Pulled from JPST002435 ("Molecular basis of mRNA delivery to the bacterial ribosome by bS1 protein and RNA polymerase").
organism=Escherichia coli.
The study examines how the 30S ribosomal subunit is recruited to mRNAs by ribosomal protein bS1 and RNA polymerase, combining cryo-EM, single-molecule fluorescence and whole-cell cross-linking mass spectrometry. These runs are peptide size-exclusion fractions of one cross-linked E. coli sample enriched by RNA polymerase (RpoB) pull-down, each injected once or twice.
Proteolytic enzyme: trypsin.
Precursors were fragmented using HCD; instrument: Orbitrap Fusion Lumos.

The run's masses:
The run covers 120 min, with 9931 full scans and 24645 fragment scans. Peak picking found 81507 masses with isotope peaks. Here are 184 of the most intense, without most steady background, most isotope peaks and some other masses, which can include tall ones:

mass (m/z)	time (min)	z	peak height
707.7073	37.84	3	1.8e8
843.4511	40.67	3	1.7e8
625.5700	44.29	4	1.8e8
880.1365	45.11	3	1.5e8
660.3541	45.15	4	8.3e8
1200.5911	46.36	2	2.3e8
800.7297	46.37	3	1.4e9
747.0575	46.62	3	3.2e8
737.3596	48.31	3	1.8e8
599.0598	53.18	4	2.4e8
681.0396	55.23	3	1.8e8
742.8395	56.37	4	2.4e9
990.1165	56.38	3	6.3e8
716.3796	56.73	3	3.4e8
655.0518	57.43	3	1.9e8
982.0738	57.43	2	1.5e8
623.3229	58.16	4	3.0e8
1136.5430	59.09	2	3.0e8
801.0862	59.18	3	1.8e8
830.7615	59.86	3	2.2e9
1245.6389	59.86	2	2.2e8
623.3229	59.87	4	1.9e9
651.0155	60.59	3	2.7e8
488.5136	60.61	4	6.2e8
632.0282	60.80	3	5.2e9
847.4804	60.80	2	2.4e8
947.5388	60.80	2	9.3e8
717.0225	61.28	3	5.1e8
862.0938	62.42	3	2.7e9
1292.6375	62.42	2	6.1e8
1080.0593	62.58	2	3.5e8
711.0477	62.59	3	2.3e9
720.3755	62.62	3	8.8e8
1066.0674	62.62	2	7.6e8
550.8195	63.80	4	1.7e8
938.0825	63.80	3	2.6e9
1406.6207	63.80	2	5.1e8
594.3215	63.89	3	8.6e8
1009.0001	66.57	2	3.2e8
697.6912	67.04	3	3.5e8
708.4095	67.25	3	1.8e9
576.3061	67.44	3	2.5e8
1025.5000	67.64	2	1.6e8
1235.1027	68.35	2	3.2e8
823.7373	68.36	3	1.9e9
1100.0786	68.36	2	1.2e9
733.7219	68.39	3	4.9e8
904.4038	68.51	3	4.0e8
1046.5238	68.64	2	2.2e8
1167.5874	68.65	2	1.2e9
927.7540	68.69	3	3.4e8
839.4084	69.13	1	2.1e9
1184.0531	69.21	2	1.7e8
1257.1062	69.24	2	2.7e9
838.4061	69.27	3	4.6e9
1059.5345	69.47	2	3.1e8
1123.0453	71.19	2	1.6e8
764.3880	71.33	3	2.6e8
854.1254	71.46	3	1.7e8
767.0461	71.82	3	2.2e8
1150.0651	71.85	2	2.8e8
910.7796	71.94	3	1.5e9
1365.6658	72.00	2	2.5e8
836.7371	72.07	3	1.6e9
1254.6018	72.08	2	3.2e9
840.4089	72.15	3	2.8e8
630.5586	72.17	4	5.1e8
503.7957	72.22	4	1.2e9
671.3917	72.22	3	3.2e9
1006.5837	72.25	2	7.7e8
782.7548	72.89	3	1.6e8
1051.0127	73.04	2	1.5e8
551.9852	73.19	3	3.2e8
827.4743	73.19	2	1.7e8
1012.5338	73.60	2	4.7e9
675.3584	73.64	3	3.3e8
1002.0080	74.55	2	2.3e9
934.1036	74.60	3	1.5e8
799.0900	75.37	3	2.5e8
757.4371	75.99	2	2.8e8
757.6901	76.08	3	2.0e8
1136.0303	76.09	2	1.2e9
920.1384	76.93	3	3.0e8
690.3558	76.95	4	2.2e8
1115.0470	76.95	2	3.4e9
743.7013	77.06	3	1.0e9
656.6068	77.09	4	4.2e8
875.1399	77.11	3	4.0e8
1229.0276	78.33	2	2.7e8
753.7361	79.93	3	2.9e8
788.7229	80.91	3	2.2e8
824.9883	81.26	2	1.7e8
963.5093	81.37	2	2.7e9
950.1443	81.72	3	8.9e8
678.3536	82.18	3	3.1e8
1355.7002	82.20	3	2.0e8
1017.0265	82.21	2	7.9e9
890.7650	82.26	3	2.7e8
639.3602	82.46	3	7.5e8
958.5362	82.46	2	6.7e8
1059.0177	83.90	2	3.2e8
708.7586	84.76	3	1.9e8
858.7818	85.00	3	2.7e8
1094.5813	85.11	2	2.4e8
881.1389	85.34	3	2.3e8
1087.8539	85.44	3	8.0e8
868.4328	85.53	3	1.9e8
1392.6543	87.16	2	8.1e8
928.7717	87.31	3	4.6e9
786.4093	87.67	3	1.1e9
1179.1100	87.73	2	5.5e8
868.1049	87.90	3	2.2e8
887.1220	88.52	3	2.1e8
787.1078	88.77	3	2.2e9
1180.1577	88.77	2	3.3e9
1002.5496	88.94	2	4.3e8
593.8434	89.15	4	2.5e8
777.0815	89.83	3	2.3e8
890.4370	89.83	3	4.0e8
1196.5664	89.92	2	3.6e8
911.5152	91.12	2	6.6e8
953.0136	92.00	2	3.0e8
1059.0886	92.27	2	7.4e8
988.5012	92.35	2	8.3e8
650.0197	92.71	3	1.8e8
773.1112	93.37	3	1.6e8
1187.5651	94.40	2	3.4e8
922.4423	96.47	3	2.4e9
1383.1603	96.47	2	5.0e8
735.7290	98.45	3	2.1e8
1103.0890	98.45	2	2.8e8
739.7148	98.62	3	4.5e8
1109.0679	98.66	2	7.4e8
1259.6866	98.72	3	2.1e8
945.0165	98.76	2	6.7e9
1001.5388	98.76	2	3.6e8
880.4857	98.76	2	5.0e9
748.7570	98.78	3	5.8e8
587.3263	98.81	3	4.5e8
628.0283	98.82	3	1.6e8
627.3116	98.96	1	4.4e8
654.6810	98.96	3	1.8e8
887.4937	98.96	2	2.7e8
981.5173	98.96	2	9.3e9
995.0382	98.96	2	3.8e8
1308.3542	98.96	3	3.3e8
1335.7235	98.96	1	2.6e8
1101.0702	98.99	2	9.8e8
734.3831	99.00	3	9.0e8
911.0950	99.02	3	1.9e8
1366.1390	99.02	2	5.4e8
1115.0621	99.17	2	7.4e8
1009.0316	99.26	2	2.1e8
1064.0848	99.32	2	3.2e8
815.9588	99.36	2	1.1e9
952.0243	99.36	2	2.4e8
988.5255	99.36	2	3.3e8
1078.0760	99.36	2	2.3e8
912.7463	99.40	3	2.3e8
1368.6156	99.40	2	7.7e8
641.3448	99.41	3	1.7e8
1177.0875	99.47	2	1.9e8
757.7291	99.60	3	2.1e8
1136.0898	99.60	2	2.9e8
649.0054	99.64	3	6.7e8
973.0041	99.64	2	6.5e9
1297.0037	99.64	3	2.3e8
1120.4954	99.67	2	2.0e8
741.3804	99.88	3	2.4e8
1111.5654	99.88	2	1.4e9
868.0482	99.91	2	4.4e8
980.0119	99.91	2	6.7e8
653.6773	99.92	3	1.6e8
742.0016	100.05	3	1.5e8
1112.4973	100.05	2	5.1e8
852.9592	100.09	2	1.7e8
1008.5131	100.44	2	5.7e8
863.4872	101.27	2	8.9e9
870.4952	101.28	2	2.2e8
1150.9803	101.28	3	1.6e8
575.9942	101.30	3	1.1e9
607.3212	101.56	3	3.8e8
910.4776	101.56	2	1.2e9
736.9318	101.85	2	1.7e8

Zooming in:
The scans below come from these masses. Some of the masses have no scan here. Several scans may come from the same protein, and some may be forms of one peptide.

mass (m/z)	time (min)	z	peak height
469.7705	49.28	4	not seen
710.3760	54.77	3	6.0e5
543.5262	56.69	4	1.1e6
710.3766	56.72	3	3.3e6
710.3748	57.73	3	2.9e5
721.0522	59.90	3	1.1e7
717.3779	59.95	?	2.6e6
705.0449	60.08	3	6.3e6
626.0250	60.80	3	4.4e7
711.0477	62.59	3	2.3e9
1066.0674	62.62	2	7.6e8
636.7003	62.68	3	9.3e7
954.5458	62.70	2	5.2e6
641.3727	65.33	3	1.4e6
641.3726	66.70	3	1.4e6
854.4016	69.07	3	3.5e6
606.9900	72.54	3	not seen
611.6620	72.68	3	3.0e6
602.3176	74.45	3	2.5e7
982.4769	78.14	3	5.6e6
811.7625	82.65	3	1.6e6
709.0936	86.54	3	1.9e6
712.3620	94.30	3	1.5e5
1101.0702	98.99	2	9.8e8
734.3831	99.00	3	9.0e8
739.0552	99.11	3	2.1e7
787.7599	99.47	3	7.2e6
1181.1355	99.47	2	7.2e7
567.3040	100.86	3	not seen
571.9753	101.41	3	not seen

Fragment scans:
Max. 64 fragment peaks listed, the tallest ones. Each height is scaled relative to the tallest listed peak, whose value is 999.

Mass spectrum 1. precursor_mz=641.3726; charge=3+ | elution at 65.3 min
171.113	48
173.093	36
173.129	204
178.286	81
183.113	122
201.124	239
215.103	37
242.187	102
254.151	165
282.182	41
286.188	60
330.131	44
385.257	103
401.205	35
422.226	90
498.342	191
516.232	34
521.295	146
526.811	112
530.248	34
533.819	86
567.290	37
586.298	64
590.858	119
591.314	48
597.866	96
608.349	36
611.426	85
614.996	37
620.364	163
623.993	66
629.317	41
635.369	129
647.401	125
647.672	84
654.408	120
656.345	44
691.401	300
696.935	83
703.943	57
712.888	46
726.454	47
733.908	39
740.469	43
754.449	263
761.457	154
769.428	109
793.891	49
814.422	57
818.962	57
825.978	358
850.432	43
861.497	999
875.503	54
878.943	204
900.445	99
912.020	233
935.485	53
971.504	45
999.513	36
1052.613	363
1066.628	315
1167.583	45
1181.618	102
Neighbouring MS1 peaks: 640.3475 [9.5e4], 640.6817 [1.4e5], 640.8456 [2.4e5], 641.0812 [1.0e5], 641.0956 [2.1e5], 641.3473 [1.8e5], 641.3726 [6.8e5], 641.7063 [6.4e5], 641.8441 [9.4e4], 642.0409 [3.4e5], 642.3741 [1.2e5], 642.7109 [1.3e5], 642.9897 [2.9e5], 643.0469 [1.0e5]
Assigned peaks:
286.19 → y2 +PR[Methyl]
385.26 → y3 +V
498.34 → y4 +L
611.43 → y5 +I
726.45 → y6 +D
1052.61 → y10
526.81 → y10++
590.86 → y11++ +K
647.40 → y12++ +L
696.94 → y13++ +V
761.46 → y14++ +D[Methyl]
825.98 → y15++ +E
861.50 → y16++ +A
912.02 → y17++ +T
608.35 → y17+++
201.12 → b2 +VT
401.21 → b4 +AE
530.25 → b5 +D[Methyl]
629.32 → b6 +V
656.35 → b13++
712.89 → b14++ +I
769.43 → b15++ +L
818.96 → b16++ +V
183.11 → b2-H2O
254.15 → b3-H2O
173.13 → a2
635.37 → parent-H2O+++
173.09 → int. TA
242.19 → int. LK
330.13 → int. AED[Methyl]
Call: VTAED[Methyl]VLKPGTADILVPR[Methyl] (65%) or VTAE[Methyl]DVLKPGTADILVPR[Methyl] (15%)
Too few site-determining ions to place the modification firmly.
Protein: DNA-directed RNA polymerase subunit beta' (rpoC, P0A8T8)

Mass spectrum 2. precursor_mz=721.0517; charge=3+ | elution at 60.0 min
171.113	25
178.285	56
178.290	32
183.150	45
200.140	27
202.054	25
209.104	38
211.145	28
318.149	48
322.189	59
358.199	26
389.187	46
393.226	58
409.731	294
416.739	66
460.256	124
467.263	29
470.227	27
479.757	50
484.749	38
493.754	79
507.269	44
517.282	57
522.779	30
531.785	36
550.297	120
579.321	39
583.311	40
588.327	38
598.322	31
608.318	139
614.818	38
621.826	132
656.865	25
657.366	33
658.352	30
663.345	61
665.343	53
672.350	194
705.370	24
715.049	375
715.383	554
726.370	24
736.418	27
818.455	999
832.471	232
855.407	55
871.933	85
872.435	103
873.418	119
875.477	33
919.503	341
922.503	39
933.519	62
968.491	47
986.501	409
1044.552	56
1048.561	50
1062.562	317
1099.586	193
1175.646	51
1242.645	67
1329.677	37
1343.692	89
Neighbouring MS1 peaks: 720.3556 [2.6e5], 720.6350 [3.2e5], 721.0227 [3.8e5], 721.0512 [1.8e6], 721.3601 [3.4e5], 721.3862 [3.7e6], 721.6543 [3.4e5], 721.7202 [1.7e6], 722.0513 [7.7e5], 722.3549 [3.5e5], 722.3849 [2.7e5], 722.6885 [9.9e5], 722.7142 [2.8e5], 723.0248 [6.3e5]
Assigned peaks:
322.19 → y2 +FR
507.27 → y4 +AN
608.32 → y5 +T
818.46 → y7 +PI
409.73 → y7++
919.50 → y8 +T
460.26 → y8++
1062.56 → y9 +E[Methyl]
531.79 → y9++
1175.65 → y10 +I
588.33 → y10++
922.50 → y17++
171.11 → b2 +GL
318.15 → b3 +M[Oxidation]
389.19 → b4 +A
517.28 → b5 +K
873.42 → b9
986.50 → b10 +I
493.75 → b10++
1099.59 → b11 +I
550.30 → b11++
1242.65 → b12 +E[Methyl]
621.83 → b12++
1343.69 → b13 +T
672.35 → b13++
1044.55 → y9-H2O
522.78 → y9-H2O++
579.32 → y10-H2O++
855.41 → b9-H2O
968.49 → b10-H2O
484.75 → b10-H2O++
663.35 → b13-H2O++
715.05 → parent-H2O+++
715.38 → parent-NH3+++
183.15 → int. PI-CO
200.14 → int. AK
211.15 → int. PI
358.20 → int. IE[Methyl]T
470.23 → int. PDGSI
583.31 → int. PDGSII
Call: GLM[Oxidation]AKPDGSIIE[Methyl]TPITANFR (90%)
Protein: DNA-directed RNA polymerase subunit beta' (rpoC, P0A8T8)

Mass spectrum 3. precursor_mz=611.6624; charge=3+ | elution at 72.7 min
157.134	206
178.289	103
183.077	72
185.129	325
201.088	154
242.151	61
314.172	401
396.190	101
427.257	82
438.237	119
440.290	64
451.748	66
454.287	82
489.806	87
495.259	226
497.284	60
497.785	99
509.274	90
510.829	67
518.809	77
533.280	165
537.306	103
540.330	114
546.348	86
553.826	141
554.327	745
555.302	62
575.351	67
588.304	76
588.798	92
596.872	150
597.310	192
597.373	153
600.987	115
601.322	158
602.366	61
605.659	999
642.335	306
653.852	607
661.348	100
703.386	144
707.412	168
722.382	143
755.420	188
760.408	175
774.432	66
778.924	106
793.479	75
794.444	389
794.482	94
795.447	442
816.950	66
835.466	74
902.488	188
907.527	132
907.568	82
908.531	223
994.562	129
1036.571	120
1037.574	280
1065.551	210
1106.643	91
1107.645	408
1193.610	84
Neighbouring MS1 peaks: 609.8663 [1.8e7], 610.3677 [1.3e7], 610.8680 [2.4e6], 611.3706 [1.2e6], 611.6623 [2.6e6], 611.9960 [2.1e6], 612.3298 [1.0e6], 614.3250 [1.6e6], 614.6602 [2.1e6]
Assigned peaks:
555.30 → y5
642.34 → y6 +S
755.42 → y7 +I
902.49 → y8 +F
451.75 → y8++
1065.55 → y9 +Y
533.28 → y9++
1193.61 → y10 +Q
597.31 → y10++
653.85 → y11++ +L
703.39 → y12++ +V
760.41 → y13++ +N
816.95 → y14++ +L
201.09 → b2 +E[Methyl]G
314.17 → b3 +L
588.30 → y10-H2O++
588.80 → y10-NH3++
183.08 → b2-H2O
509.27 → b5-H2O
605.66 → parent-H2O+++
440.29 → int. LNVL
Call: E[Methyl]GLNVLQYFISTHGAR[Methyl] (90%)
Protein: DNA-directed RNA polymerase subunit beta' (rpoC, P0A8T8)

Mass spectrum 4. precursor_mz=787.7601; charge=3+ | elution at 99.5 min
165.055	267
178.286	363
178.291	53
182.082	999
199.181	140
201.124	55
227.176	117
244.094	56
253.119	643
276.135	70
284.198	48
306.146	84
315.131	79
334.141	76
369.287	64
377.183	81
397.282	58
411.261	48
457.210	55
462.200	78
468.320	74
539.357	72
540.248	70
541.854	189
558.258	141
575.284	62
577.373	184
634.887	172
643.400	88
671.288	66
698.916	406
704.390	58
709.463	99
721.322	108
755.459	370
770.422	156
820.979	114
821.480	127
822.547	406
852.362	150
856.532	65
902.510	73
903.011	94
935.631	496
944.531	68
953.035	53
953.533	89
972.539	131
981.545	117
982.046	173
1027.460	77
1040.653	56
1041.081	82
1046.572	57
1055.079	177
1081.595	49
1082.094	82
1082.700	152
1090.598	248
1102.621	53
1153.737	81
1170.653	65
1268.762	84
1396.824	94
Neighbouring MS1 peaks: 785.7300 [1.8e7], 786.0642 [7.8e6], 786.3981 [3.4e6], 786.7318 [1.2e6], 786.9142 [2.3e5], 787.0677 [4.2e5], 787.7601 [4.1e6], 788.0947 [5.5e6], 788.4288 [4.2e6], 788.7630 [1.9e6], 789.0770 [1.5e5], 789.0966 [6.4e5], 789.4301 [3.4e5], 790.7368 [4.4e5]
Assigned peaks:
182.08 → y1 +Y
253.12 → y2 +A
457.21 → y4 +GF
558.26 → y5 +T
721.32 → y6 +Y
852.36 → y7 +M
227.18 → b2 +IL
284.20 → b3 +G
397.28 → b4 +L
822.55 → b8
935.63 → b9 +I
468.32 → b9++
1082.70 → b10 +F
541.85 → b10++
1153.74 → b11 +A
577.37 → b11++
1268.76 → b12 +D
634.89 → b12++
1396.82 → b13 +Q
698.92 → b13++
755.46 → b14++ +I
820.98 → b15++ +M
902.51 → b16++ +Y
953.04 → b17++ +T
981.55 → b18++ +G
1055.08 → b19++ +F
1090.60 → b20++ +A
540.25 → y5-H2O
972.54 → b18-H2O++
1046.57 → b19-NH3++
1081.60 → b20-H2O++
1082.09 → b20-NH3++
199.18 → a2
369.29 → a4
201.12 → int. TV
244.09 → int. DQ
276.14 → int. GFA
306.15 → int. TGF
315.13 → int. ADQ
334.14 → int. FAD
377.18 → int. TGFA
411.26 → int. PTVI
462.20 → int. FADQ
821.48 → b15++ M+1
903.01 → b16++ M+1
953.53 → b17++ M+1
982.05 → b18++ M+1
Call: ILGLKPTVIFADQIMYTGFAY (99%)
Protein: DNA-directed RNA polymerase subunit beta' (rpoC, P0A8T8)

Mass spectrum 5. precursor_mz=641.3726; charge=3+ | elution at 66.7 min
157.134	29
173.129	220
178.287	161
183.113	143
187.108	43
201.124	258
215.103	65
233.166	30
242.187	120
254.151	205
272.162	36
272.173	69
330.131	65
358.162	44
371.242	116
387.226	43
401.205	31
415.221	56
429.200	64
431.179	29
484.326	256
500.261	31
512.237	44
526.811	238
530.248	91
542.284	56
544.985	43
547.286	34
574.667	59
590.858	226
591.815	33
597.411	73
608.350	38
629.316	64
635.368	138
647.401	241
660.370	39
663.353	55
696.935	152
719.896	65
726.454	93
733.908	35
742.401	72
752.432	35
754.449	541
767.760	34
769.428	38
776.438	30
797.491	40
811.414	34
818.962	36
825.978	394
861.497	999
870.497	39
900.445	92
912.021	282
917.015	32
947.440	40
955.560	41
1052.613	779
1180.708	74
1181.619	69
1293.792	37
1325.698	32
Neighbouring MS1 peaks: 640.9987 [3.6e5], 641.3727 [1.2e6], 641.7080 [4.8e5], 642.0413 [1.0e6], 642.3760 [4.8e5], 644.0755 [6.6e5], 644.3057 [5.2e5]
Assigned peaks: -
Call: unassigned

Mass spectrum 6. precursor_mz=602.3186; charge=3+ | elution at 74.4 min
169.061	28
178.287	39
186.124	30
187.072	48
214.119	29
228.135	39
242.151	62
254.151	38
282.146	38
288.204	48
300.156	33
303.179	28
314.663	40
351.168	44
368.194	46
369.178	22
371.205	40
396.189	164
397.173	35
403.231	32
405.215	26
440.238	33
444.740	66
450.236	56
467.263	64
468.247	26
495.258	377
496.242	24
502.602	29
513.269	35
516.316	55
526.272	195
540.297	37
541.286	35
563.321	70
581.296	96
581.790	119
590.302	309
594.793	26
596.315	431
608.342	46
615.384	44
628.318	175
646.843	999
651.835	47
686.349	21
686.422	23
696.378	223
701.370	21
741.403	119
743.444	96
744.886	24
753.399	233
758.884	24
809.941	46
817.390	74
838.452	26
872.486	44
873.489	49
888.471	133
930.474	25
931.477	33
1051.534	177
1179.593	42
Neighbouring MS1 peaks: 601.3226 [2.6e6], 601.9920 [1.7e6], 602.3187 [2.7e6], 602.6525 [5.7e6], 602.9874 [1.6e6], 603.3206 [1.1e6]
Assigned peaks:
303.18 → y3 +GAR
440.24 → y4 +H
541.29 → y5 +T
628.32 → y6 +S
314.66 → y6++
741.40 → y7 +I
371.21 → y7++
888.47 → y8 +F
444.74 → y8++
1051.53 → y9 +Y
526.27 → y9++
1179.59 → y10 +Q
590.30 → y10++
646.84 → y11++ +L
696.38 → y12++ +V
753.40 → y13++ +N
502.60 → y13+++
809.94 → y14++ +L
540.30 → y14+++
838.45 → y15++ +G
187.07 → b2 +EG
300.16 → b3 +L
513.27 → b5 +NV
581.30 → y10-H2O++
581.79 → y10-NH3++
744.89 → y13-NH3++
169.06 → b2-H2O
282.15 → b3-H2O
396.19 → b4-H2O
397.17 → b4-NH3
495.26 → b5-H2O
496.24 → b5-NH3
608.34 → b6-H2O
596.32 → parent-H2O+++
186.12 → int. NV-CO
214.12 → int. NV
228.14 → int. LN
242.15 → int. LQ
405.22 → int. LQY
Call: EGLNVLQYFISTHGAR (99%)
Protein: DNA-directed RNA polymerase subunit beta' (rpoC, P0A8T8)
Likely also present: ERAEISMLEGAVLDIR (3+, m/z 601.32): y2 288.20, y3 403.23, y4 516.32, y5 615.38, b6 686.35, y6 686.42, y7 743.44, b7 817.39, y8 872.49, b8 930.47

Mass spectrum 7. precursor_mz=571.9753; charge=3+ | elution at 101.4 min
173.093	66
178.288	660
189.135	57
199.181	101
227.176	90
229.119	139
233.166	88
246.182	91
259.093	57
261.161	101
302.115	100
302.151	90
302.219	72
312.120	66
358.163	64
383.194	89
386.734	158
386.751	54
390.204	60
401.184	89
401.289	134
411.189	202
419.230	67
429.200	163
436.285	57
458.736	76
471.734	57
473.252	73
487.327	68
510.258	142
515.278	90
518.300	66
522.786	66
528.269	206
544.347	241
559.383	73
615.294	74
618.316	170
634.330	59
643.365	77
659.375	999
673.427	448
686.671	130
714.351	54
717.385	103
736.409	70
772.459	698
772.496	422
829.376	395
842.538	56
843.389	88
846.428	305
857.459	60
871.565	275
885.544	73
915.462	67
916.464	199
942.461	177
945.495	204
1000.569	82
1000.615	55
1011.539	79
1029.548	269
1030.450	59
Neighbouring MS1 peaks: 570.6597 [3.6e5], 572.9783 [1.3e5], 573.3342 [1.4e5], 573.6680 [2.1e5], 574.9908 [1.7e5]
Assigned peaks:
189.14 → y1 +R[Methyl]
302.22 → y2 +I
401.29 → y3 +V
544.35 → y4 +E[Methyl]
659.38 → y5 +D
772.46 → y6 +L
386.73 → y6++
885.54 → y7 +I
1000.57 → y8 +D
643.37 → y10++ +VW
259.09 → b2 +EE
429.20 → b4 +AV
528.27 → b5 +V
714.35 → b6 +W
829.38 → b7 +D
942.46 → b8 +I
312.12 → b3-H2O
411.19 → b4-H2O
510.26 → b5-H2O
857.46 → parent++
199.18 → int. IL-CO
227.18 → int. IL
229.12 → int. DI
302.12 → int. WD
358.16 → int. DE[Methyl]V
401.18 → int. VWD
Call: EEAVVWDILDE[Methyl]VIR[Methyl] (90%)
Protein: DNA-directed RNA polymerase subunit beta' (rpoC, P0A8T8)

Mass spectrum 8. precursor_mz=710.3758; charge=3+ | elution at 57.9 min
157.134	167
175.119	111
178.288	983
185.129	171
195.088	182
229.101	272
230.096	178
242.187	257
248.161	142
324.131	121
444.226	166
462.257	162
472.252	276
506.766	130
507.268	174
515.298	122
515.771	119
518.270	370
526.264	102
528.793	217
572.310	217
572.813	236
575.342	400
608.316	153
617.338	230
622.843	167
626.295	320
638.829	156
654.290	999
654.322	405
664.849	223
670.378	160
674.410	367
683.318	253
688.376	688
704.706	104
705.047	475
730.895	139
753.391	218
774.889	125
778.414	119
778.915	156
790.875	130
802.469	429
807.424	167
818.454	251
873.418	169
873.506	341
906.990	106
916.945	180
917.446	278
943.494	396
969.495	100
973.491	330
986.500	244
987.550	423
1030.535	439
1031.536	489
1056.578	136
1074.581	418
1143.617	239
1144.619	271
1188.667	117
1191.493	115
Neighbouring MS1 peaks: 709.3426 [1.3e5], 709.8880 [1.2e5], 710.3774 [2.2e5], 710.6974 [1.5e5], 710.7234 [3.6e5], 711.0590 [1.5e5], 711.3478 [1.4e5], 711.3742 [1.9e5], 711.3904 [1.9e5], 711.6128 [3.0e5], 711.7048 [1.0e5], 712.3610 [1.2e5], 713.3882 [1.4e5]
Assigned peaks:
175.12 → y1 +R
507.27 → y4 +ANF
608.32 → y5 +T
818.45 → y7 +PI
1030.54 → y9 +ET[Dehydrated]
515.77 → y9++
1143.62 → y10 +I
572.31 → y10++
873.42 → b9
986.50 → b10 +I
506.77 → y9-H2O++
969.50 → b19-NH3++
704.71 → parent-NH3+++
572.81 → y10++ M+1
1031.54 → y9 M+1
1144.62 → y10 M+1
Call: GLM[Oxidation]AKPDGSIIET[Dehydrated]PITANFR (20%) or GLM[Oxidation]AKPDGSIIE[Dehydrated]TPITANFR (20%)
Too few site-determining ions to place the modification firmly.
Protein: DNA-directed RNA polymerase subunit beta' (rpoC, P0A8T8), if the peptide is right

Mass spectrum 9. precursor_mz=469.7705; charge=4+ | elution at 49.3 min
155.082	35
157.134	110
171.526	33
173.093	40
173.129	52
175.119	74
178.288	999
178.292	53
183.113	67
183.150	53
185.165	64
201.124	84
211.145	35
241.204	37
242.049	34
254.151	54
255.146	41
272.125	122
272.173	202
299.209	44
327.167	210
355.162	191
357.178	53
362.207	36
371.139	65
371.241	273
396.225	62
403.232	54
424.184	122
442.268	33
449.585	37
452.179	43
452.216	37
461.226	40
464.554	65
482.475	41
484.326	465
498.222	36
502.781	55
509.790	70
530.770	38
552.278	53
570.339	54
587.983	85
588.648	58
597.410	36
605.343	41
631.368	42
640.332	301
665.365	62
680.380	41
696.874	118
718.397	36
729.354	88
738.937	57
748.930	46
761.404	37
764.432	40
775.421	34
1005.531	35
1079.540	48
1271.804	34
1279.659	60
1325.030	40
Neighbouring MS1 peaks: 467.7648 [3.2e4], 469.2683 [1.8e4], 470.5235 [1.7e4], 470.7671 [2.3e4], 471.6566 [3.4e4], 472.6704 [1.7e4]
Assigned peaks:
175.12 → y1 +R
272.17 → y2 +P
371.24 → y3 +V
484.33 → y4 +L
597.41 → y5 +I
299.21 → y5++
201.12 → b2 +VT
498.22 → b5 +AED[Dehydrated]
1279.66 → b13
640.33 → b13++
696.87 → b14++ +I
255.15 → y2-NH3
183.11 → b2-H2O
254.15 → b3-H2O
173.13 → a2
327.17 → int. PGTA
Call: VTAED[Dehydrated]VLKPGTADILVPR (10%) or VTAE[Dehydrated]DVLKPGTADILVPR (10%) or VTAEDVLKPGT[Dehydrated]ADILVPR (10%) or VTAEDVLKPGTAD[Dehydrated]ILVPR (5%)
Too few site-determining ions to place the modification firmly.
Protein: DNA-directed RNA polymerase subunit beta' (rpoC, P0A8T8), if the peptide is right

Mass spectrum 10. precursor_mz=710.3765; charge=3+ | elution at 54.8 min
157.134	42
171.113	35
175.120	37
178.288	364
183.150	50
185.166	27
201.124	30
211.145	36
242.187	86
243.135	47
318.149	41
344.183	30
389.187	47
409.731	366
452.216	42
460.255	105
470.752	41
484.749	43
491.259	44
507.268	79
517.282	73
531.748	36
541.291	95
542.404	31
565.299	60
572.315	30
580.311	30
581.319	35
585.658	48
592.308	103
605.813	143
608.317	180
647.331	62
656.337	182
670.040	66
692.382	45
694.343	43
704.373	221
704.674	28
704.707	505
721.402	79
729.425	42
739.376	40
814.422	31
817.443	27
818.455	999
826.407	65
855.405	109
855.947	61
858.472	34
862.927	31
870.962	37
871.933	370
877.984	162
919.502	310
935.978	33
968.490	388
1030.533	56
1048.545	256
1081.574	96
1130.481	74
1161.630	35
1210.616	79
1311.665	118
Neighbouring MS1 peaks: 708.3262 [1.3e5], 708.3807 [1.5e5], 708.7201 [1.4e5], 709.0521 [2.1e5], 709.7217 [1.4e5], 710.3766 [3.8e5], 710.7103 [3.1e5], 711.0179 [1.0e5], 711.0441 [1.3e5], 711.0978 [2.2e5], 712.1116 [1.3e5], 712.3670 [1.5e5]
Assigned peaks:
175.12 → y1 +R
507.27 → y4 +ANF
608.32 → y5 +T
721.40 → y6 +I
818.46 → y7 +P
409.73 → y7++
919.50 → y8 +T
460.26 → y8++
1048.55 → y9 +E
1161.63 → y10 +I
581.32 → y10++
171.11 → b2 +GL
318.15 → b3 +M[Oxidation]
389.19 → b4 +A
517.28 → b5 +K
855.41 → b9
968.49 → b10 +I
484.75 → b10++
1081.57 → b11 +I
541.29 → b11++
1210.62 → b12 +E
605.81 → b12++
1311.67 → b13 +T
656.34 → b13++
1030.53 → y9-H2O
572.32 → y10-H2O++
647.33 → b13-H2O++
704.37 → parent-H2O+++
704.71 → parent-NH3+++
183.15 → int. PI-CO
201.12 → int. SI
211.15 → int. PI
243.14 → int. IE
344.18 → int. IET
452.22 → int. PD[Dehydrated]GSI
565.30 → int. PD[Dehydrated]GSII
Call: GLM[Oxidation]AKPD[Dehydrated]GSIIETPITANFR (45%) or GLM[Oxidation]AKPDGS[Dehydrated]IIETPITANFR (40%)
Too few site-determining ions to place the modification firmly.
Protein: DNA-directed RNA polymerase subunit beta' (rpoC, P0A8T8)

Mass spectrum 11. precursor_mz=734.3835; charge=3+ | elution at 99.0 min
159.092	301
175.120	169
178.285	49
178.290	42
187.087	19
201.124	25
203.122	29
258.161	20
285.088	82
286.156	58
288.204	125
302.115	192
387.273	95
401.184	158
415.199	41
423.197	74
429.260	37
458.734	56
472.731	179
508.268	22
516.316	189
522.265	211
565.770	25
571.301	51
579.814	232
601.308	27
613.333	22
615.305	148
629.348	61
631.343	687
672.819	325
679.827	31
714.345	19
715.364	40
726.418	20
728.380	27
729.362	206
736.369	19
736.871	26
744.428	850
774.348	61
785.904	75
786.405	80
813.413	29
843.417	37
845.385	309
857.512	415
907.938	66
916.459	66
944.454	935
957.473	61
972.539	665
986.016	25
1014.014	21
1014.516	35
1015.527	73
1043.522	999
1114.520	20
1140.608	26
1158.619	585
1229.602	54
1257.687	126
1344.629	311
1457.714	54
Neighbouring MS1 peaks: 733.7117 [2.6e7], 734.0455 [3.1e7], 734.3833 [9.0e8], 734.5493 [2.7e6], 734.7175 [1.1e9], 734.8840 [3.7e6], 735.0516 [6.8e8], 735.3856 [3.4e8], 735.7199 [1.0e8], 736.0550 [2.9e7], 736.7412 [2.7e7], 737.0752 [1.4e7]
Assigned peaks:
175.12 → y1 +R
288.20 → y2 +I
387.27 → y3 +V
516.32 → y4 +E
631.34 → y5 +D
744.43 → y6 +L
857.51 → y7 +I
429.26 → y7++
972.54 → y8 +D
1158.62 → y9 +W
579.81 → y9++
1257.69 → y10 +V
629.35 → y10++
986.02 → y16++
774.35 → b6
845.39 → b7 +A
423.20 → b7++
944.45 → b8 +V
472.73 → b8++
1043.52 → b9 +V
522.27 → b9++
1229.60 → b10 +W
615.31 → b10++
1344.63 → b11 +D
672.82 → b11++
1457.71 → b12 +I
729.36 → b12++
785.90 → b13++ +L
843.42 → b14++ +D
907.94 → b15++ +E
957.47 → b16++ +V
1014.01 → b17++ +I
613.33 → y5-H2O
726.42 → y6-H2O
1140.61 → y9-H2O
571.30 → y9-NH3++
203.12 → a2
916.46 → a8
1015.53 → a9
728.38 → parent-H2O+++
258.16 → int. VW-CO
286.16 → int. VW
302.12 → int. WD
401.18 → int. VWD
415.20 → int. WDI
159.09 → immonium W
786.41 → b13++ M+1
1014.52 → b17++ M+1
Call: MVEREEAVVWDILDEVIR (99%)
Protein: DNA-directed RNA polymerase subunit beta' (rpoC, P0A8T8)

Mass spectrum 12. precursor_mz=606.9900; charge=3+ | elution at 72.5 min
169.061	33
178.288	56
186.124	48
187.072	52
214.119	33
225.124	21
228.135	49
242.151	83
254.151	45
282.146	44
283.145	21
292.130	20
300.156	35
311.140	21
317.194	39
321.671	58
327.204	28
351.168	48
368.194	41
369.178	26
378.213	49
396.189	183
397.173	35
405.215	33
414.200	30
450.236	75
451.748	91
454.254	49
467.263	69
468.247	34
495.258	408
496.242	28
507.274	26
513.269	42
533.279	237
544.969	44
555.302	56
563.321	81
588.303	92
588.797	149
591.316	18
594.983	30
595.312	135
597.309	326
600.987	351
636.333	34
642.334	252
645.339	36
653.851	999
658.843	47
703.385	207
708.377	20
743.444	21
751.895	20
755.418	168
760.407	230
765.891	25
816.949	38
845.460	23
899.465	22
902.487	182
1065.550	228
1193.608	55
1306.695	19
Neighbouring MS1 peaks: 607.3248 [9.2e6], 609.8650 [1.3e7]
Compared with scan 3, the neutral mass is about 14.02 Da lighter. The peaks in common include that scan's y9, y9++, y10, y10++, y11++, y12++, y13++ and y14++. Shifted by that mass: that scan's b2 to 187.07, b3 to 300.16.
Assigned peaks:
317.19 → y3 +GAR[Methyl]
454.25 → y4 +H
555.30 → y5 +T
642.33 → y6 +S
321.67 → y6++
755.42 → y7 +I
378.21 → y7++
902.49 → y8 +F
451.75 → y8++
1065.55 → y9 +Y
533.28 → y9++
1193.61 → y10 +Q
597.31 → y10++
1306.70 → y11 +L
653.85 → y11++
703.39 → y12++ +V
760.41 → y13++ +N
507.27 → y13+++
816.95 → y14++ +L
544.97 → y14+++
845.46 → y15++ +G
187.07 → b2 +EG
300.16 → b3 +L
414.20 → b4 +N
513.27 → b5 +V
751.90 → b13++
588.30 → y10-H2O++
588.80 → y10-NH3++
645.34 → y11-NH3++
169.06 → b2-H2O
282.15 → b3-H2O
396.19 → b4-H2O
397.17 → b4-NH3
495.26 → b5-H2O
496.24 → b5-NH3
899.47 → b8-H2O
600.99 → parent-H2O+++
186.12 → int. NV-CO
214.12 → int. NV
228.14 → int. LN
242.15 → int. LQ
283.15 → int. YF-CO
292.13 → int. QY
311.14 → int. YF
327.20 → int. LNV
405.22 → int. LQY
Call: EGLNVLQYFISTHGAR[Methyl] (85%)
Protein: DNA-directed RNA polymerase subunit beta' (rpoC, P0A8T8)

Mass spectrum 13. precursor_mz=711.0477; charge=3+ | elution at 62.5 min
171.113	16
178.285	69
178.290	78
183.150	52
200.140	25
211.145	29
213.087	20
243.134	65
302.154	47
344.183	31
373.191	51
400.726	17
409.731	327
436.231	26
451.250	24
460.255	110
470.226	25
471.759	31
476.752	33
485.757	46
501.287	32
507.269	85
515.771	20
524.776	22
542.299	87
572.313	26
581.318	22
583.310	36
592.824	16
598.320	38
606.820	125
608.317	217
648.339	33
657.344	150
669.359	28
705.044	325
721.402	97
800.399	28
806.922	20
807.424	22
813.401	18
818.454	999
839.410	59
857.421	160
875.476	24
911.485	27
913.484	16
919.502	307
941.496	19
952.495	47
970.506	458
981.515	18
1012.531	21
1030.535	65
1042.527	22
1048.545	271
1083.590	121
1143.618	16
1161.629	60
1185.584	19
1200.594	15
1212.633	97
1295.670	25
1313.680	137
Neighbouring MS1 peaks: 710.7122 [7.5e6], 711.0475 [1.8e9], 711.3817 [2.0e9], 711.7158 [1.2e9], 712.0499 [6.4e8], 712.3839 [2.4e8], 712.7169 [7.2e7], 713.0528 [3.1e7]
Against scan 2, this peptide measures about 30.01 Da lighter. Recurring here: that scan's b2, y4, y5, y7, y7++, y8 and y8++. Moved by the same mass, divided by the ion's charge: scan 2's b12 to 1212.63, b12++ to 606.82, b13 to 1313.68, b13++ to 657.34.
Assigned peaks:
436.23 → y3 +NFR
507.27 → y4 +A
608.32 → y5 +T
721.40 → y6 +I
818.45 → y7 +P
409.73 → y7++
919.50 → y8 +T
460.26 → y8++
1048.55 → y9 +E
524.78 → y9++
1161.63 → y10 +I
581.32 → y10++
171.11 → b2 +GL
302.15 → b3 +M
373.19 → b4 +A
501.29 → b5 +K
857.42 → b9
970.51 → b10 +I
485.76 → b10++
1083.59 → b11 +I
542.30 → b11++
1212.63 → b12 +E
606.82 → b12++
1313.68 → b13 +T
657.34 → b13++
400.73 → y7-H2O++
451.25 → y8-H2O++
1030.54 → y9-H2O
515.77 → y9-H2O++
1143.62 → y10-H2O
572.31 → y10-H2O++
806.92 → y15-H2O++
839.41 → b9-H2O
952.50 → b10-H2O
476.75 → b10-H2O++
1295.67 → b13-H2O
648.34 → b13-H2O++
705.04 → parent-H2O+++
183.15 → int. PI-CO
200.14 → int. AK
211.15 → int. PI
213.09 → int. PD
243.13 → int. IE
344.18 → int. IET
470.23 → int. PDGSI
583.31 → int. PDGSII
807.42 → y15-H2O++ M+1
Call: GLMAKPDGSIIETPITANFR (99%)
Protein: DNA-directed RNA polymerase subunit beta' (rpoC, P0A8T8)

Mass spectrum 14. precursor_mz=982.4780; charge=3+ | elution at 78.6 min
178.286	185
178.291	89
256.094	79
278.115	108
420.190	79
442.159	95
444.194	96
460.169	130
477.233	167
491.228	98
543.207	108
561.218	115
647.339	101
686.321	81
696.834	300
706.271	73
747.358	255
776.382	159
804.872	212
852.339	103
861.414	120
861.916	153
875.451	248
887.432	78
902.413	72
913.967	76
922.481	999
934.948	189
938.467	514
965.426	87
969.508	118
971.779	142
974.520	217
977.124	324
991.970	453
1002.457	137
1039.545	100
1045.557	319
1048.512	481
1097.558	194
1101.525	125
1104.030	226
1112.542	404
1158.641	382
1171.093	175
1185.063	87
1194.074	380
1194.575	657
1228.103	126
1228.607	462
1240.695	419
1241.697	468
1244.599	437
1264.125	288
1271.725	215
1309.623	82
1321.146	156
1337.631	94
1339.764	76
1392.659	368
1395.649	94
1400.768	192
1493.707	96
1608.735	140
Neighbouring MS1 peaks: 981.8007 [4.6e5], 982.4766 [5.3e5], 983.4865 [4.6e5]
Assigned peaks:
1240.70 → y11
1339.76 → y12 +V
1039.55 → y19++
1228.10 → y22++ +DFD
420.19 → b4
491.23 → b5 +A
1241.70 → y11 M+1
Call: AAYNADFDGDQMAVHVPLTLEAQLEAR (60%)
Protein: DNA-directed RNA polymerase subunit beta' (rpoC, P0A8T8), if the peptide is right

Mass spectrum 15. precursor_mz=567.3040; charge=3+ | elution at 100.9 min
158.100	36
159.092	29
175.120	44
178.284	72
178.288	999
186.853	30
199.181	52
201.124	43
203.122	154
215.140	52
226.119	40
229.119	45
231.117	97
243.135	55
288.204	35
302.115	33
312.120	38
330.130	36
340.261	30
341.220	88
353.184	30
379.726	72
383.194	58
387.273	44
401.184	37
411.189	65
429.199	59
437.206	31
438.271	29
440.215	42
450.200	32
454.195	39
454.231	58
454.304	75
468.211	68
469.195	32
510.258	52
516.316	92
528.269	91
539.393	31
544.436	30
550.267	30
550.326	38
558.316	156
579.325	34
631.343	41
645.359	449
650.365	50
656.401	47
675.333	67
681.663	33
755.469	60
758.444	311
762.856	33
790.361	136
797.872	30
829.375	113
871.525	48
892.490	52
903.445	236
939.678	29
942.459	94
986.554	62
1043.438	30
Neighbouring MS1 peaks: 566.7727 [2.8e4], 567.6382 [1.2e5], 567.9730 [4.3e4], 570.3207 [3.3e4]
Assigned peaks: -
Call: no reliable match

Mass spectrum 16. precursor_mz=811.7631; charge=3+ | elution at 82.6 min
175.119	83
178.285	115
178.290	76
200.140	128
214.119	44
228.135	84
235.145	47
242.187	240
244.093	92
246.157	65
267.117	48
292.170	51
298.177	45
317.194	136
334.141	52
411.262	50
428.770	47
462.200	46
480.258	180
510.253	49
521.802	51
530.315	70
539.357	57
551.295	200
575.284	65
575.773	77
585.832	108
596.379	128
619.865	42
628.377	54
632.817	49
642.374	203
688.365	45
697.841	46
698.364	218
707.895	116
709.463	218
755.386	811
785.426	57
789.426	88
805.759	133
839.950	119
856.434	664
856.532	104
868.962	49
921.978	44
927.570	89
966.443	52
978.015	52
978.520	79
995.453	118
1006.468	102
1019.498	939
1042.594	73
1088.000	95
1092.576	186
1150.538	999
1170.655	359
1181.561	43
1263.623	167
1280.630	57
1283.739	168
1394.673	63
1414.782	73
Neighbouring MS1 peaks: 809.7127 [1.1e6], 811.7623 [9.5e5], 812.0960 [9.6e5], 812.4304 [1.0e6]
Assigned peaks:
175.12 → y1 +R
246.16 → y2 +A
317.19 → y3 +A
480.26 → y4 +Y
551.30 → y5 +A
698.36 → y6 +F
755.39 → y7 +G
856.43 → y8 +T
1019.50 → y9 +Y
510.25 → y9++
1150.54 → y10 +M
575.77 → y10++
1263.62 → y11 +I
596.38 → b6
709.46 → b7 +I
856.53 → b8 +F
428.77 → b8++
927.57 → b9 +A
1042.59 → b10 +D
521.80 → b10++
1170.66 → b11 +Q
585.83 → b11++
1283.74 → b12 +I
642.37 → b12++
1414.78 → b13 +M
707.90 → b13++
789.43 → b14++ +Y
839.95 → b15++ +T
805.76 → parent-H2O+++
242.19 → int. LK
244.09 → int. DQ
298.18 → int. PTV
334.14 → int. FAD
411.26 → int. PTVI
462.20 → int. FADQ
Call: GLKPTVIFADQIMYTGFAYAAR (99%)
Protein: DNA-directed RNA polymerase subunit beta' (rpoC, P0A8T8)

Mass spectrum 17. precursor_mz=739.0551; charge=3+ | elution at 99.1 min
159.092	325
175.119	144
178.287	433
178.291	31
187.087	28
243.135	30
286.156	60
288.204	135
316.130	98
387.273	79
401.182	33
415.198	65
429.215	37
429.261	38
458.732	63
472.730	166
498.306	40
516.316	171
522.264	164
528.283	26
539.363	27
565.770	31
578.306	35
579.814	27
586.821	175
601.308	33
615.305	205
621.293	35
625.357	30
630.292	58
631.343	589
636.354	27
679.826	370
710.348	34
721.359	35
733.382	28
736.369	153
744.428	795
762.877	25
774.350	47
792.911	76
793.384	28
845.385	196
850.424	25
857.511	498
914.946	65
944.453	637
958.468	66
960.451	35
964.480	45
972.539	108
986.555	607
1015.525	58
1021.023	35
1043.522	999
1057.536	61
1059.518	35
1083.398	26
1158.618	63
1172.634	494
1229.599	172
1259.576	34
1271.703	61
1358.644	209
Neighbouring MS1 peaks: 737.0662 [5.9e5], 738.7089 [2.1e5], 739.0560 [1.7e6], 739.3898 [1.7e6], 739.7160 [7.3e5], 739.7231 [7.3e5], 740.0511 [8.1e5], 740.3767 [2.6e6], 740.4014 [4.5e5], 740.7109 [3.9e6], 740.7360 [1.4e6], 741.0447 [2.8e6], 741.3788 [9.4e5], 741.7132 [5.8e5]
Assigned peaks: -
Call: unidentified

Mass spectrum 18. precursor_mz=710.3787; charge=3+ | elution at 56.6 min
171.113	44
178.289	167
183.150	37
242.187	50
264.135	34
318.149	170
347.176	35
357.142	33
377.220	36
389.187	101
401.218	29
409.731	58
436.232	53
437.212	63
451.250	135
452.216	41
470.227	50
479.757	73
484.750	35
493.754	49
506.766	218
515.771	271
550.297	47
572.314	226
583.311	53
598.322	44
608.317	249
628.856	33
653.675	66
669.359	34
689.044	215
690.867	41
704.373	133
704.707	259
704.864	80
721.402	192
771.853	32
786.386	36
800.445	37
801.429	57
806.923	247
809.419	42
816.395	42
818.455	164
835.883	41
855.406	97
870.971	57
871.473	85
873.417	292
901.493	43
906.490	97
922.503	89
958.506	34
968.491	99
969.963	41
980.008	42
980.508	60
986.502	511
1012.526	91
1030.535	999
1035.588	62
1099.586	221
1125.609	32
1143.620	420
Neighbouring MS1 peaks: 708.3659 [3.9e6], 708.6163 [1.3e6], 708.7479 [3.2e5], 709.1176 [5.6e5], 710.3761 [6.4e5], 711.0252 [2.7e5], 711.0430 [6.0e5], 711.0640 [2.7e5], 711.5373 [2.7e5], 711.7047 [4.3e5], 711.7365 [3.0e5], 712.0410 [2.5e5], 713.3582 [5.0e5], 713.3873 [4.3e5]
Relative to scan 13, the neutral mass is about 2.01 Da lighter. Shared peaks include that scan's b2, y3, y5, y6, y7 and y7++.
Assigned peaks:
436.23 → y3 +NFR
608.32 → y5 +TA
721.40 → y6 +I
818.46 → y7 +P
409.73 → y7++
901.49 → y8 +T[Dehydrated]
451.25 → y8++
1030.54 → y9 +E
515.77 → y9++
1143.62 → y10 +I
572.31 → y10++
628.86 → y11++ +I
806.92 → y15++
870.97 → y16++ +K
906.49 → y17++ +A
980.01 → y18++ +M[Oxidation]
653.68 → y18+++
171.11 → b2 +GL
318.15 → b3 +M[Oxidation]
389.19 → b4 +A
786.39 → b8
873.42 → b9 +S
437.21 → b9++
986.50 → b10 +I
493.75 → b10++
1099.59 → b11 +I
550.30 → b11++
704.86 → b14++ +ET[Dehydrated]P
800.45 → y7-H2O
801.43 → y7-NH3
401.22 → y7-NH3++
1012.53 → y9-H2O
506.77 → y9-H2O++
1125.61 → y10-H2O
809.42 → b9-CH4SO
855.41 → b9-H2O
922.50 → b10-CH4SO
968.49 → b10-H2O
484.75 → b10-H2O++
1035.59 → b11-CH4SO
958.51 → a10
689.04 → parent-CH4SO+++
704.37 → parent-H2O+++
704.71 → parent-NH3+++
347.18 → int. M[Oxidation]AK
357.14 → int. PDGS
470.23 → int. PDGSI
583.31 → int. PDGSII
871.47 → y16++ M+1
980.51 → y18++ M+1
Call: GLM[Oxidation]AKPDGSIIET[Dehydrated]PITANFR (90%)
Protein: DNA-directed RNA polymerase subunit beta' (rpoC, P0A8T8)

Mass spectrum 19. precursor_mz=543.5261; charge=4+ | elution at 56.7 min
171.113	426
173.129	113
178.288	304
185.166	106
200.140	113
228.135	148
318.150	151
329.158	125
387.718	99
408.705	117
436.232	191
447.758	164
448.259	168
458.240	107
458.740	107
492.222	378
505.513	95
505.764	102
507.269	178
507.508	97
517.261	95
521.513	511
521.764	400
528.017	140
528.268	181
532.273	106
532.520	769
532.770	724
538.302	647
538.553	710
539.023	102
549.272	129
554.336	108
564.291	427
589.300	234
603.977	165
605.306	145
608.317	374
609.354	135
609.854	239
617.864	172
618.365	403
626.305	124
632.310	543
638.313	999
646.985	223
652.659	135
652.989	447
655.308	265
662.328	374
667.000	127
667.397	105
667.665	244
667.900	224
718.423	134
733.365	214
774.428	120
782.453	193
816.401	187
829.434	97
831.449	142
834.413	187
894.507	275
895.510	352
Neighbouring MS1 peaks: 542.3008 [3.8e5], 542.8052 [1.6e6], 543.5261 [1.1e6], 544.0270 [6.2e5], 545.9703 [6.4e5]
Assigned peaks:
436.23 → y3 +NFR
507.27 → y4 +A
608.32 → y5 +T
667.67 → y18+++
171.11 → b2 +GL
318.15 → b3 +M[Oxidation]
539.02 → parent-H2O++++
Call: GLM[Oxidation]AKPDGSIIETPITANFR with an aluminium ion in place of three protons (+23.958 Da); the site is not settled (40%)
Protein: DNA-directed RNA polymerase subunit beta' (rpoC, P0A8T8), if the peptide is right

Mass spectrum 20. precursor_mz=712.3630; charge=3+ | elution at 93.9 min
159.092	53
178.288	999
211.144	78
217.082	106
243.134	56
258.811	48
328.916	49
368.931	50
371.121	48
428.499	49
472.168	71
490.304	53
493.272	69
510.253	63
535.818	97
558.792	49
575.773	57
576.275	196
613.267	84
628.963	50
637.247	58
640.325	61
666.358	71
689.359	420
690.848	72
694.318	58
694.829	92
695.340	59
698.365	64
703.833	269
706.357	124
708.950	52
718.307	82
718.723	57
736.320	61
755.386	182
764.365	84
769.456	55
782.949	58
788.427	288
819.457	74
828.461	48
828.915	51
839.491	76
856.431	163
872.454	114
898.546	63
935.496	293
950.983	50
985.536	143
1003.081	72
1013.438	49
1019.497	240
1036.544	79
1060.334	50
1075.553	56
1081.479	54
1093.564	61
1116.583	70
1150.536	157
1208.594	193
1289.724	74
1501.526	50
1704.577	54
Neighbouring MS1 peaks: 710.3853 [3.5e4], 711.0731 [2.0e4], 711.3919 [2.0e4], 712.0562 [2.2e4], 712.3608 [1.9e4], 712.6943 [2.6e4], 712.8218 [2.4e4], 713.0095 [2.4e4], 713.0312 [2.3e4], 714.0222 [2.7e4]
Relative to scan 16, this peptide measures about 298.20 Da lighter. Recurring here: that scan's y6, y7, y8, y9, y9++, y10 and y10++. Shifted by that mass: scan 16's b11 to 872.45 (b8 here), b12 to 985.54 (b9 here), b13 to 1116.58 (b10 here).
Assigned peaks:
698.37 → y6
755.39 → y7 +G
856.43 → y8 +T
1019.50 → y9 +Y
510.25 → y9++
1150.54 → y10 +M
575.77 → y10++
872.45 → b8
985.54 → b9 +I
1116.58 → b10 +M
706.36 → parent-H2O+++
Call: PTVIFADQIMYTGFAYAAR (90%)
Protein: DNA-directed RNA polymerase subunit beta' (rpoC, P0A8T8)

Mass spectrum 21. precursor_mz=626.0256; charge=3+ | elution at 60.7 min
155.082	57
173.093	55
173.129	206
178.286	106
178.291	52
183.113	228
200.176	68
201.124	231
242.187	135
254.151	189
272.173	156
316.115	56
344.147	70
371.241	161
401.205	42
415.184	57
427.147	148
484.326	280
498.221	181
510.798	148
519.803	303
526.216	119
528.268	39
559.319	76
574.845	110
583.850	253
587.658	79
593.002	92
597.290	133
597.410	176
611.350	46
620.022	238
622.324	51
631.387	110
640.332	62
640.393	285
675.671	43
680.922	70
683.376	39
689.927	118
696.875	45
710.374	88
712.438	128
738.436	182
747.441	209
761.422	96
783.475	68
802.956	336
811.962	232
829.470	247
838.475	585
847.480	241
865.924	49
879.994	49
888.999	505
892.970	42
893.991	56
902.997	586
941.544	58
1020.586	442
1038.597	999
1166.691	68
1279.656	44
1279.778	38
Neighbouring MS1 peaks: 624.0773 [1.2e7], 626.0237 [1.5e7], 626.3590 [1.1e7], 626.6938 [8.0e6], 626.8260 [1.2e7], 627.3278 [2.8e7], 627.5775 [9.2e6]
Assigned peaks:
272.17 → y2 +PR
371.24 → y3 +V
484.33 → y4 +L
597.41 → y5 +I
712.44 → y6 +D
783.48 → y7 +A
941.54 → y9 +GT
1038.60 → y10 +P
519.80 → y10++
1166.69 → y11 +K
583.85 → y11++
1279.78 → y12 +L
640.39 → y12++
689.93 → y13++ +V
738.44 → y14++ +D[Dehydrated]
559.32 → y16+++ +AE
889.00 → y17++ +T
593.00 → y17+++
201.12 → b2 +VT
401.21 → b4 +AE
498.22 → b5 +D[Dehydrated]
597.29 → b6 +V
710.37 → b7 +L
838.48 → b8 +K
1279.66 → b13
640.33 → b13++
696.88 → b14++ +I
802.96 → b16++ +LV
1020.59 → y10-H2O
510.80 → y10-H2O++
574.85 → y11-H2O++
631.39 → y12-H2O++
680.92 → y13-H2O++
829.47 → y16-H2O++
879.99 → y17-H2O++
183.11 → b2-H2O
254.15 → b3-H2O
173.13 → a2
620.02 → parent-H2O+++
155.08 → int. PG
173.09 → int. TA
242.19 → int. LK
Call: VTAED[Dehydrated]VLKPGTADILVPR (65%) or VT[Dehydrated]AEDVLKPGTADILVPR (15%) or VTAE[Dehydrated]DVLKPGTADILVPR (5%)
Too few site-determining ions to place the modification firmly.
Protein: DNA-directed RNA polymerase subunit beta' (rpoC, P0A8T8)

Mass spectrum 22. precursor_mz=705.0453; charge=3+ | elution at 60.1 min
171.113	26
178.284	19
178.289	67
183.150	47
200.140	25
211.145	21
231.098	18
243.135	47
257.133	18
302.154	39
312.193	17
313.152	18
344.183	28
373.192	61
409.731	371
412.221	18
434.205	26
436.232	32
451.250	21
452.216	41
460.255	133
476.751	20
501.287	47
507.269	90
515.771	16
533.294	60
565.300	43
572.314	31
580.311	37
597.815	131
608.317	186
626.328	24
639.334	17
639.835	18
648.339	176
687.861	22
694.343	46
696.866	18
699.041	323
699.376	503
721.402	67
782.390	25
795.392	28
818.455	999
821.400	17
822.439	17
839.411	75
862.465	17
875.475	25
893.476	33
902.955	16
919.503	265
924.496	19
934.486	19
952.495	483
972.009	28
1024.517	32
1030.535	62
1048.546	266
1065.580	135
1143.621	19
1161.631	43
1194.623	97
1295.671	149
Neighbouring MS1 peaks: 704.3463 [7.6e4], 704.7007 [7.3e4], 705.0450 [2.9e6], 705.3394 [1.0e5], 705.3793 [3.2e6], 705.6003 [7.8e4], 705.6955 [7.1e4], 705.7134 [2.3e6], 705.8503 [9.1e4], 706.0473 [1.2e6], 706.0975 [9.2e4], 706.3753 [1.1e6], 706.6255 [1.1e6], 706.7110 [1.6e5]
Assigned peaks:
436.23 → y3 +NFR
507.27 → y4 +A
608.32 → y5 +T
721.40 → y6 +I
818.46 → y7 +P
409.73 → y7++
919.50 → y8 +T
460.26 → y8++
1048.55 → y9 +E
1161.63 → y10 +I
972.01 → y18++
171.11 → b2 +GL
302.15 → b3 +M
373.19 → b4 +A
501.29 → b5 +K
839.41 → b9
952.50 → b10 +I
476.75 → b10++
1065.58 → b11 +I
533.29 → b11++
1194.62 → b12 +E
597.82 → b12++
1295.67 → b13 +T
648.34 → b13++
696.87 → b14++ +P
451.25 → y8-H2O++
1030.54 → y9-H2O
515.77 → y9-H2O++
1143.62 → y10-H2O
572.31 → y10-H2O++
862.47 → y16-NH3++
821.40 → b9-H2O
934.49 → b10-H2O
639.33 → b13-H2O++
687.86 → b14-H2O++
924.50 → a10
699.04 → parent-H2O+++
699.38 → parent-NH3+++
183.15 → int. PI-CO
200.14 → int. AK
211.15 → int. PI
231.10 → int. ET
243.14 → int. IE
312.19 → int. TPI
344.18 → int. IET
434.21 → int. TANF
452.22 → int. PD[Dehydrated]GSI
565.30 → int. PD[Dehydrated]GSII
639.84 → b13-H2O++ M+1
Call: GLMAKPD[Dehydrated]GSIIETPITANFR (45%) or GLMAKPDGS[Dehydrated]IIETPITANFR (45%)
Too few site-determining ions to place the modification firmly.
Protein: DNA-directed RNA polymerase subunit beta' (rpoC, P0A8T8)

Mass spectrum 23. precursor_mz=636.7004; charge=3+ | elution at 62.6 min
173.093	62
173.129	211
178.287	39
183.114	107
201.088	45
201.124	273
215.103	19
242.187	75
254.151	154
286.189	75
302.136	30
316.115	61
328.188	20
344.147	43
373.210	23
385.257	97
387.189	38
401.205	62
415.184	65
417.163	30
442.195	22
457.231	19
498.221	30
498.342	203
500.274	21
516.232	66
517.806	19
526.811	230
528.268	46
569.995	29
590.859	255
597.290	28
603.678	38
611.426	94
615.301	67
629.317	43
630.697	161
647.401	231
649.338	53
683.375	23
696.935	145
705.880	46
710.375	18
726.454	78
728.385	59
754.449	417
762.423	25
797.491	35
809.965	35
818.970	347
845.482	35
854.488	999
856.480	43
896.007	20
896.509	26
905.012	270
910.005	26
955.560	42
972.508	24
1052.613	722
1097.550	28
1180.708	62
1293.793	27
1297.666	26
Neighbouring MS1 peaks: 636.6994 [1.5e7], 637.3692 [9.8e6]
Assigned peaks:
286.19 → y2 +PR[Methyl]
385.26 → y3 +V
498.34 → y4 +L
611.43 → y5 +I
726.45 → y6 +D
797.49 → y7 +A
955.56 → y9 +GT
1052.61 → y10 +P
526.81 → y10++
1180.71 → y11 +K
590.86 → y11++
1293.79 → y12 +L
647.40 → y12++
696.94 → y13++ +V
754.45 → y14++ +D
818.97 → y15++ +E
854.49 → y16++ +A
570.00 → y16+++
905.01 → y17++ +T
603.68 → y17+++
201.12 → b2 +VT
401.21 → b4 +AE
516.23 → b5 +D
615.30 → b6 +V
728.39 → b7 +L
856.48 → b8 +K
1297.67 → b13
649.34 → b13++
705.88 → b14++ +I
762.42 → b15++ +L
517.81 → y10-H2O++
809.97 → y15-H2O++
845.48 → y16-H2O++
896.01 → y17-H2O++
183.11 → b2-H2O
254.15 → b3-H2O
498.22 → b5-H2O
597.29 → b6-H2O
710.38 → b7-H2O
173.13 → a2
373.21 → a4
630.70 → parent-H2O+++
173.09 → int. TA
201.09 → int. AE
215.10 → int. DV
242.19 → int. LK
302.14 → int. TAE
316.12 → int. AED
328.19 → int. DVL
344.15 → int. EDV
415.18 → int. AEDV
417.16 → int. TAED
442.20 → int. PGTAD
457.23 → int. EDVL
896.51 → y17-H2O++ M+1
Call: VTAEDVLKPGTADILVPR[Methyl] (90%)
Protein: DNA-directed RNA polymerase subunit beta' (rpoC, P0A8T8)

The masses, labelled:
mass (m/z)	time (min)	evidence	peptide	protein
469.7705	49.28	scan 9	VTAED[Dehydrated]VLKPGTADILVPR (only a guess)	rpoC, if the peptide is right
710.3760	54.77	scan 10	GLM[Oxidation]AKPD[Dehydrated]GSIIETPITANFR (site uncertain)	rpoC
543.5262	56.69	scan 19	GLM[Oxidation]AKPDGSIIETPITANFR, carrying an aluminium ion in place of three protons (+23.958 Da) at an undetermined site (only a guess)	rpoC, if the peptide is right
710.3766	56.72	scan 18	GLM[Oxidation]AKPDGSIIET[Dehydrated]PITANFR	rpoC
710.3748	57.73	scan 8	GLM[Oxidation]AKPDGSIIET[Dehydrated]PITANFR (only a guess)	rpoC, if the peptide is right
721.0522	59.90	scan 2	GLM[Oxidation]AKPDGSIIE[Methyl]TPITANFR	rpoC
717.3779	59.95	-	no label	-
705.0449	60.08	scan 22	GLMAKPD[Dehydrated]GSIIETPITANFR (site uncertain)	rpoC
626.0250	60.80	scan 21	VTAED[Dehydrated]VLKPGTADILVPR (site uncertain)	rpoC
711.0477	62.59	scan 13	GLMAKPDGSIIETPITANFR	rpoC
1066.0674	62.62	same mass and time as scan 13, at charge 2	GLMAKPDGSIIETPITANFR	rpoC
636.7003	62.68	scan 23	VTAEDVLKPGTADILVPR[Methyl]	rpoC
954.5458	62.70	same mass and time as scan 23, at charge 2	VTAEDVLKPGTADILVPR[Methyl]	rpoC
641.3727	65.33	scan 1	VTAED[Methyl]VLKPGTADILVPR[Methyl] (site uncertain)	rpoC
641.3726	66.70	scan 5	no label	-
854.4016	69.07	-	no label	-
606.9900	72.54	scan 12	EGLNVLQYFISTHGAR[Methyl]	rpoC
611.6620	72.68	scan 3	E[Methyl]GLNVLQYFISTHGAR[Methyl]	rpoC
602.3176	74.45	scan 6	EGLNVLQYFISTHGAR	rpoC
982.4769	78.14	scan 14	AAYNADFDGDQMAVHVPLTLEAQLEAR (uncertain)	rpoC, if the peptide is right
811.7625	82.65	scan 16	GLKPTVIFADQIMYTGFAYAAR	rpoC
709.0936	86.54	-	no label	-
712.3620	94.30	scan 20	PTVIFADQIMYTGFAYAAR	rpoC
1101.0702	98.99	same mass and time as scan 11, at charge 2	MVEREEAVVWDILDEVIR	rpoC
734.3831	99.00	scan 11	MVEREEAVVWDILDEVIR	rpoC
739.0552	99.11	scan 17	no label	-
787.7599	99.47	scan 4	ILGLKPTVIFADQIMYTGFAY	rpoC
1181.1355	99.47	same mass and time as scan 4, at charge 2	ILGLKPTVIFADQIMYTGFAY	rpoC
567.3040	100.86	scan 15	no label	-
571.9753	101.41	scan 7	EEAVVWDILDE[Methyl]VIR[Methyl]	rpoC

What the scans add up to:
- Scans 1, 2, 3, 4, 6, 7, 10, 11, 12, 13, 16, 18, 20, 21, 22 and 23: 8 peptides of DNA-directed RNA polymerase subunit beta' (rpoC, P0A8T8). These scans cover residues 400-417, 611-634, 745-780 and 843-860 of its 1407 residues. Scans 8, 9, 14 and 19 may belong here too.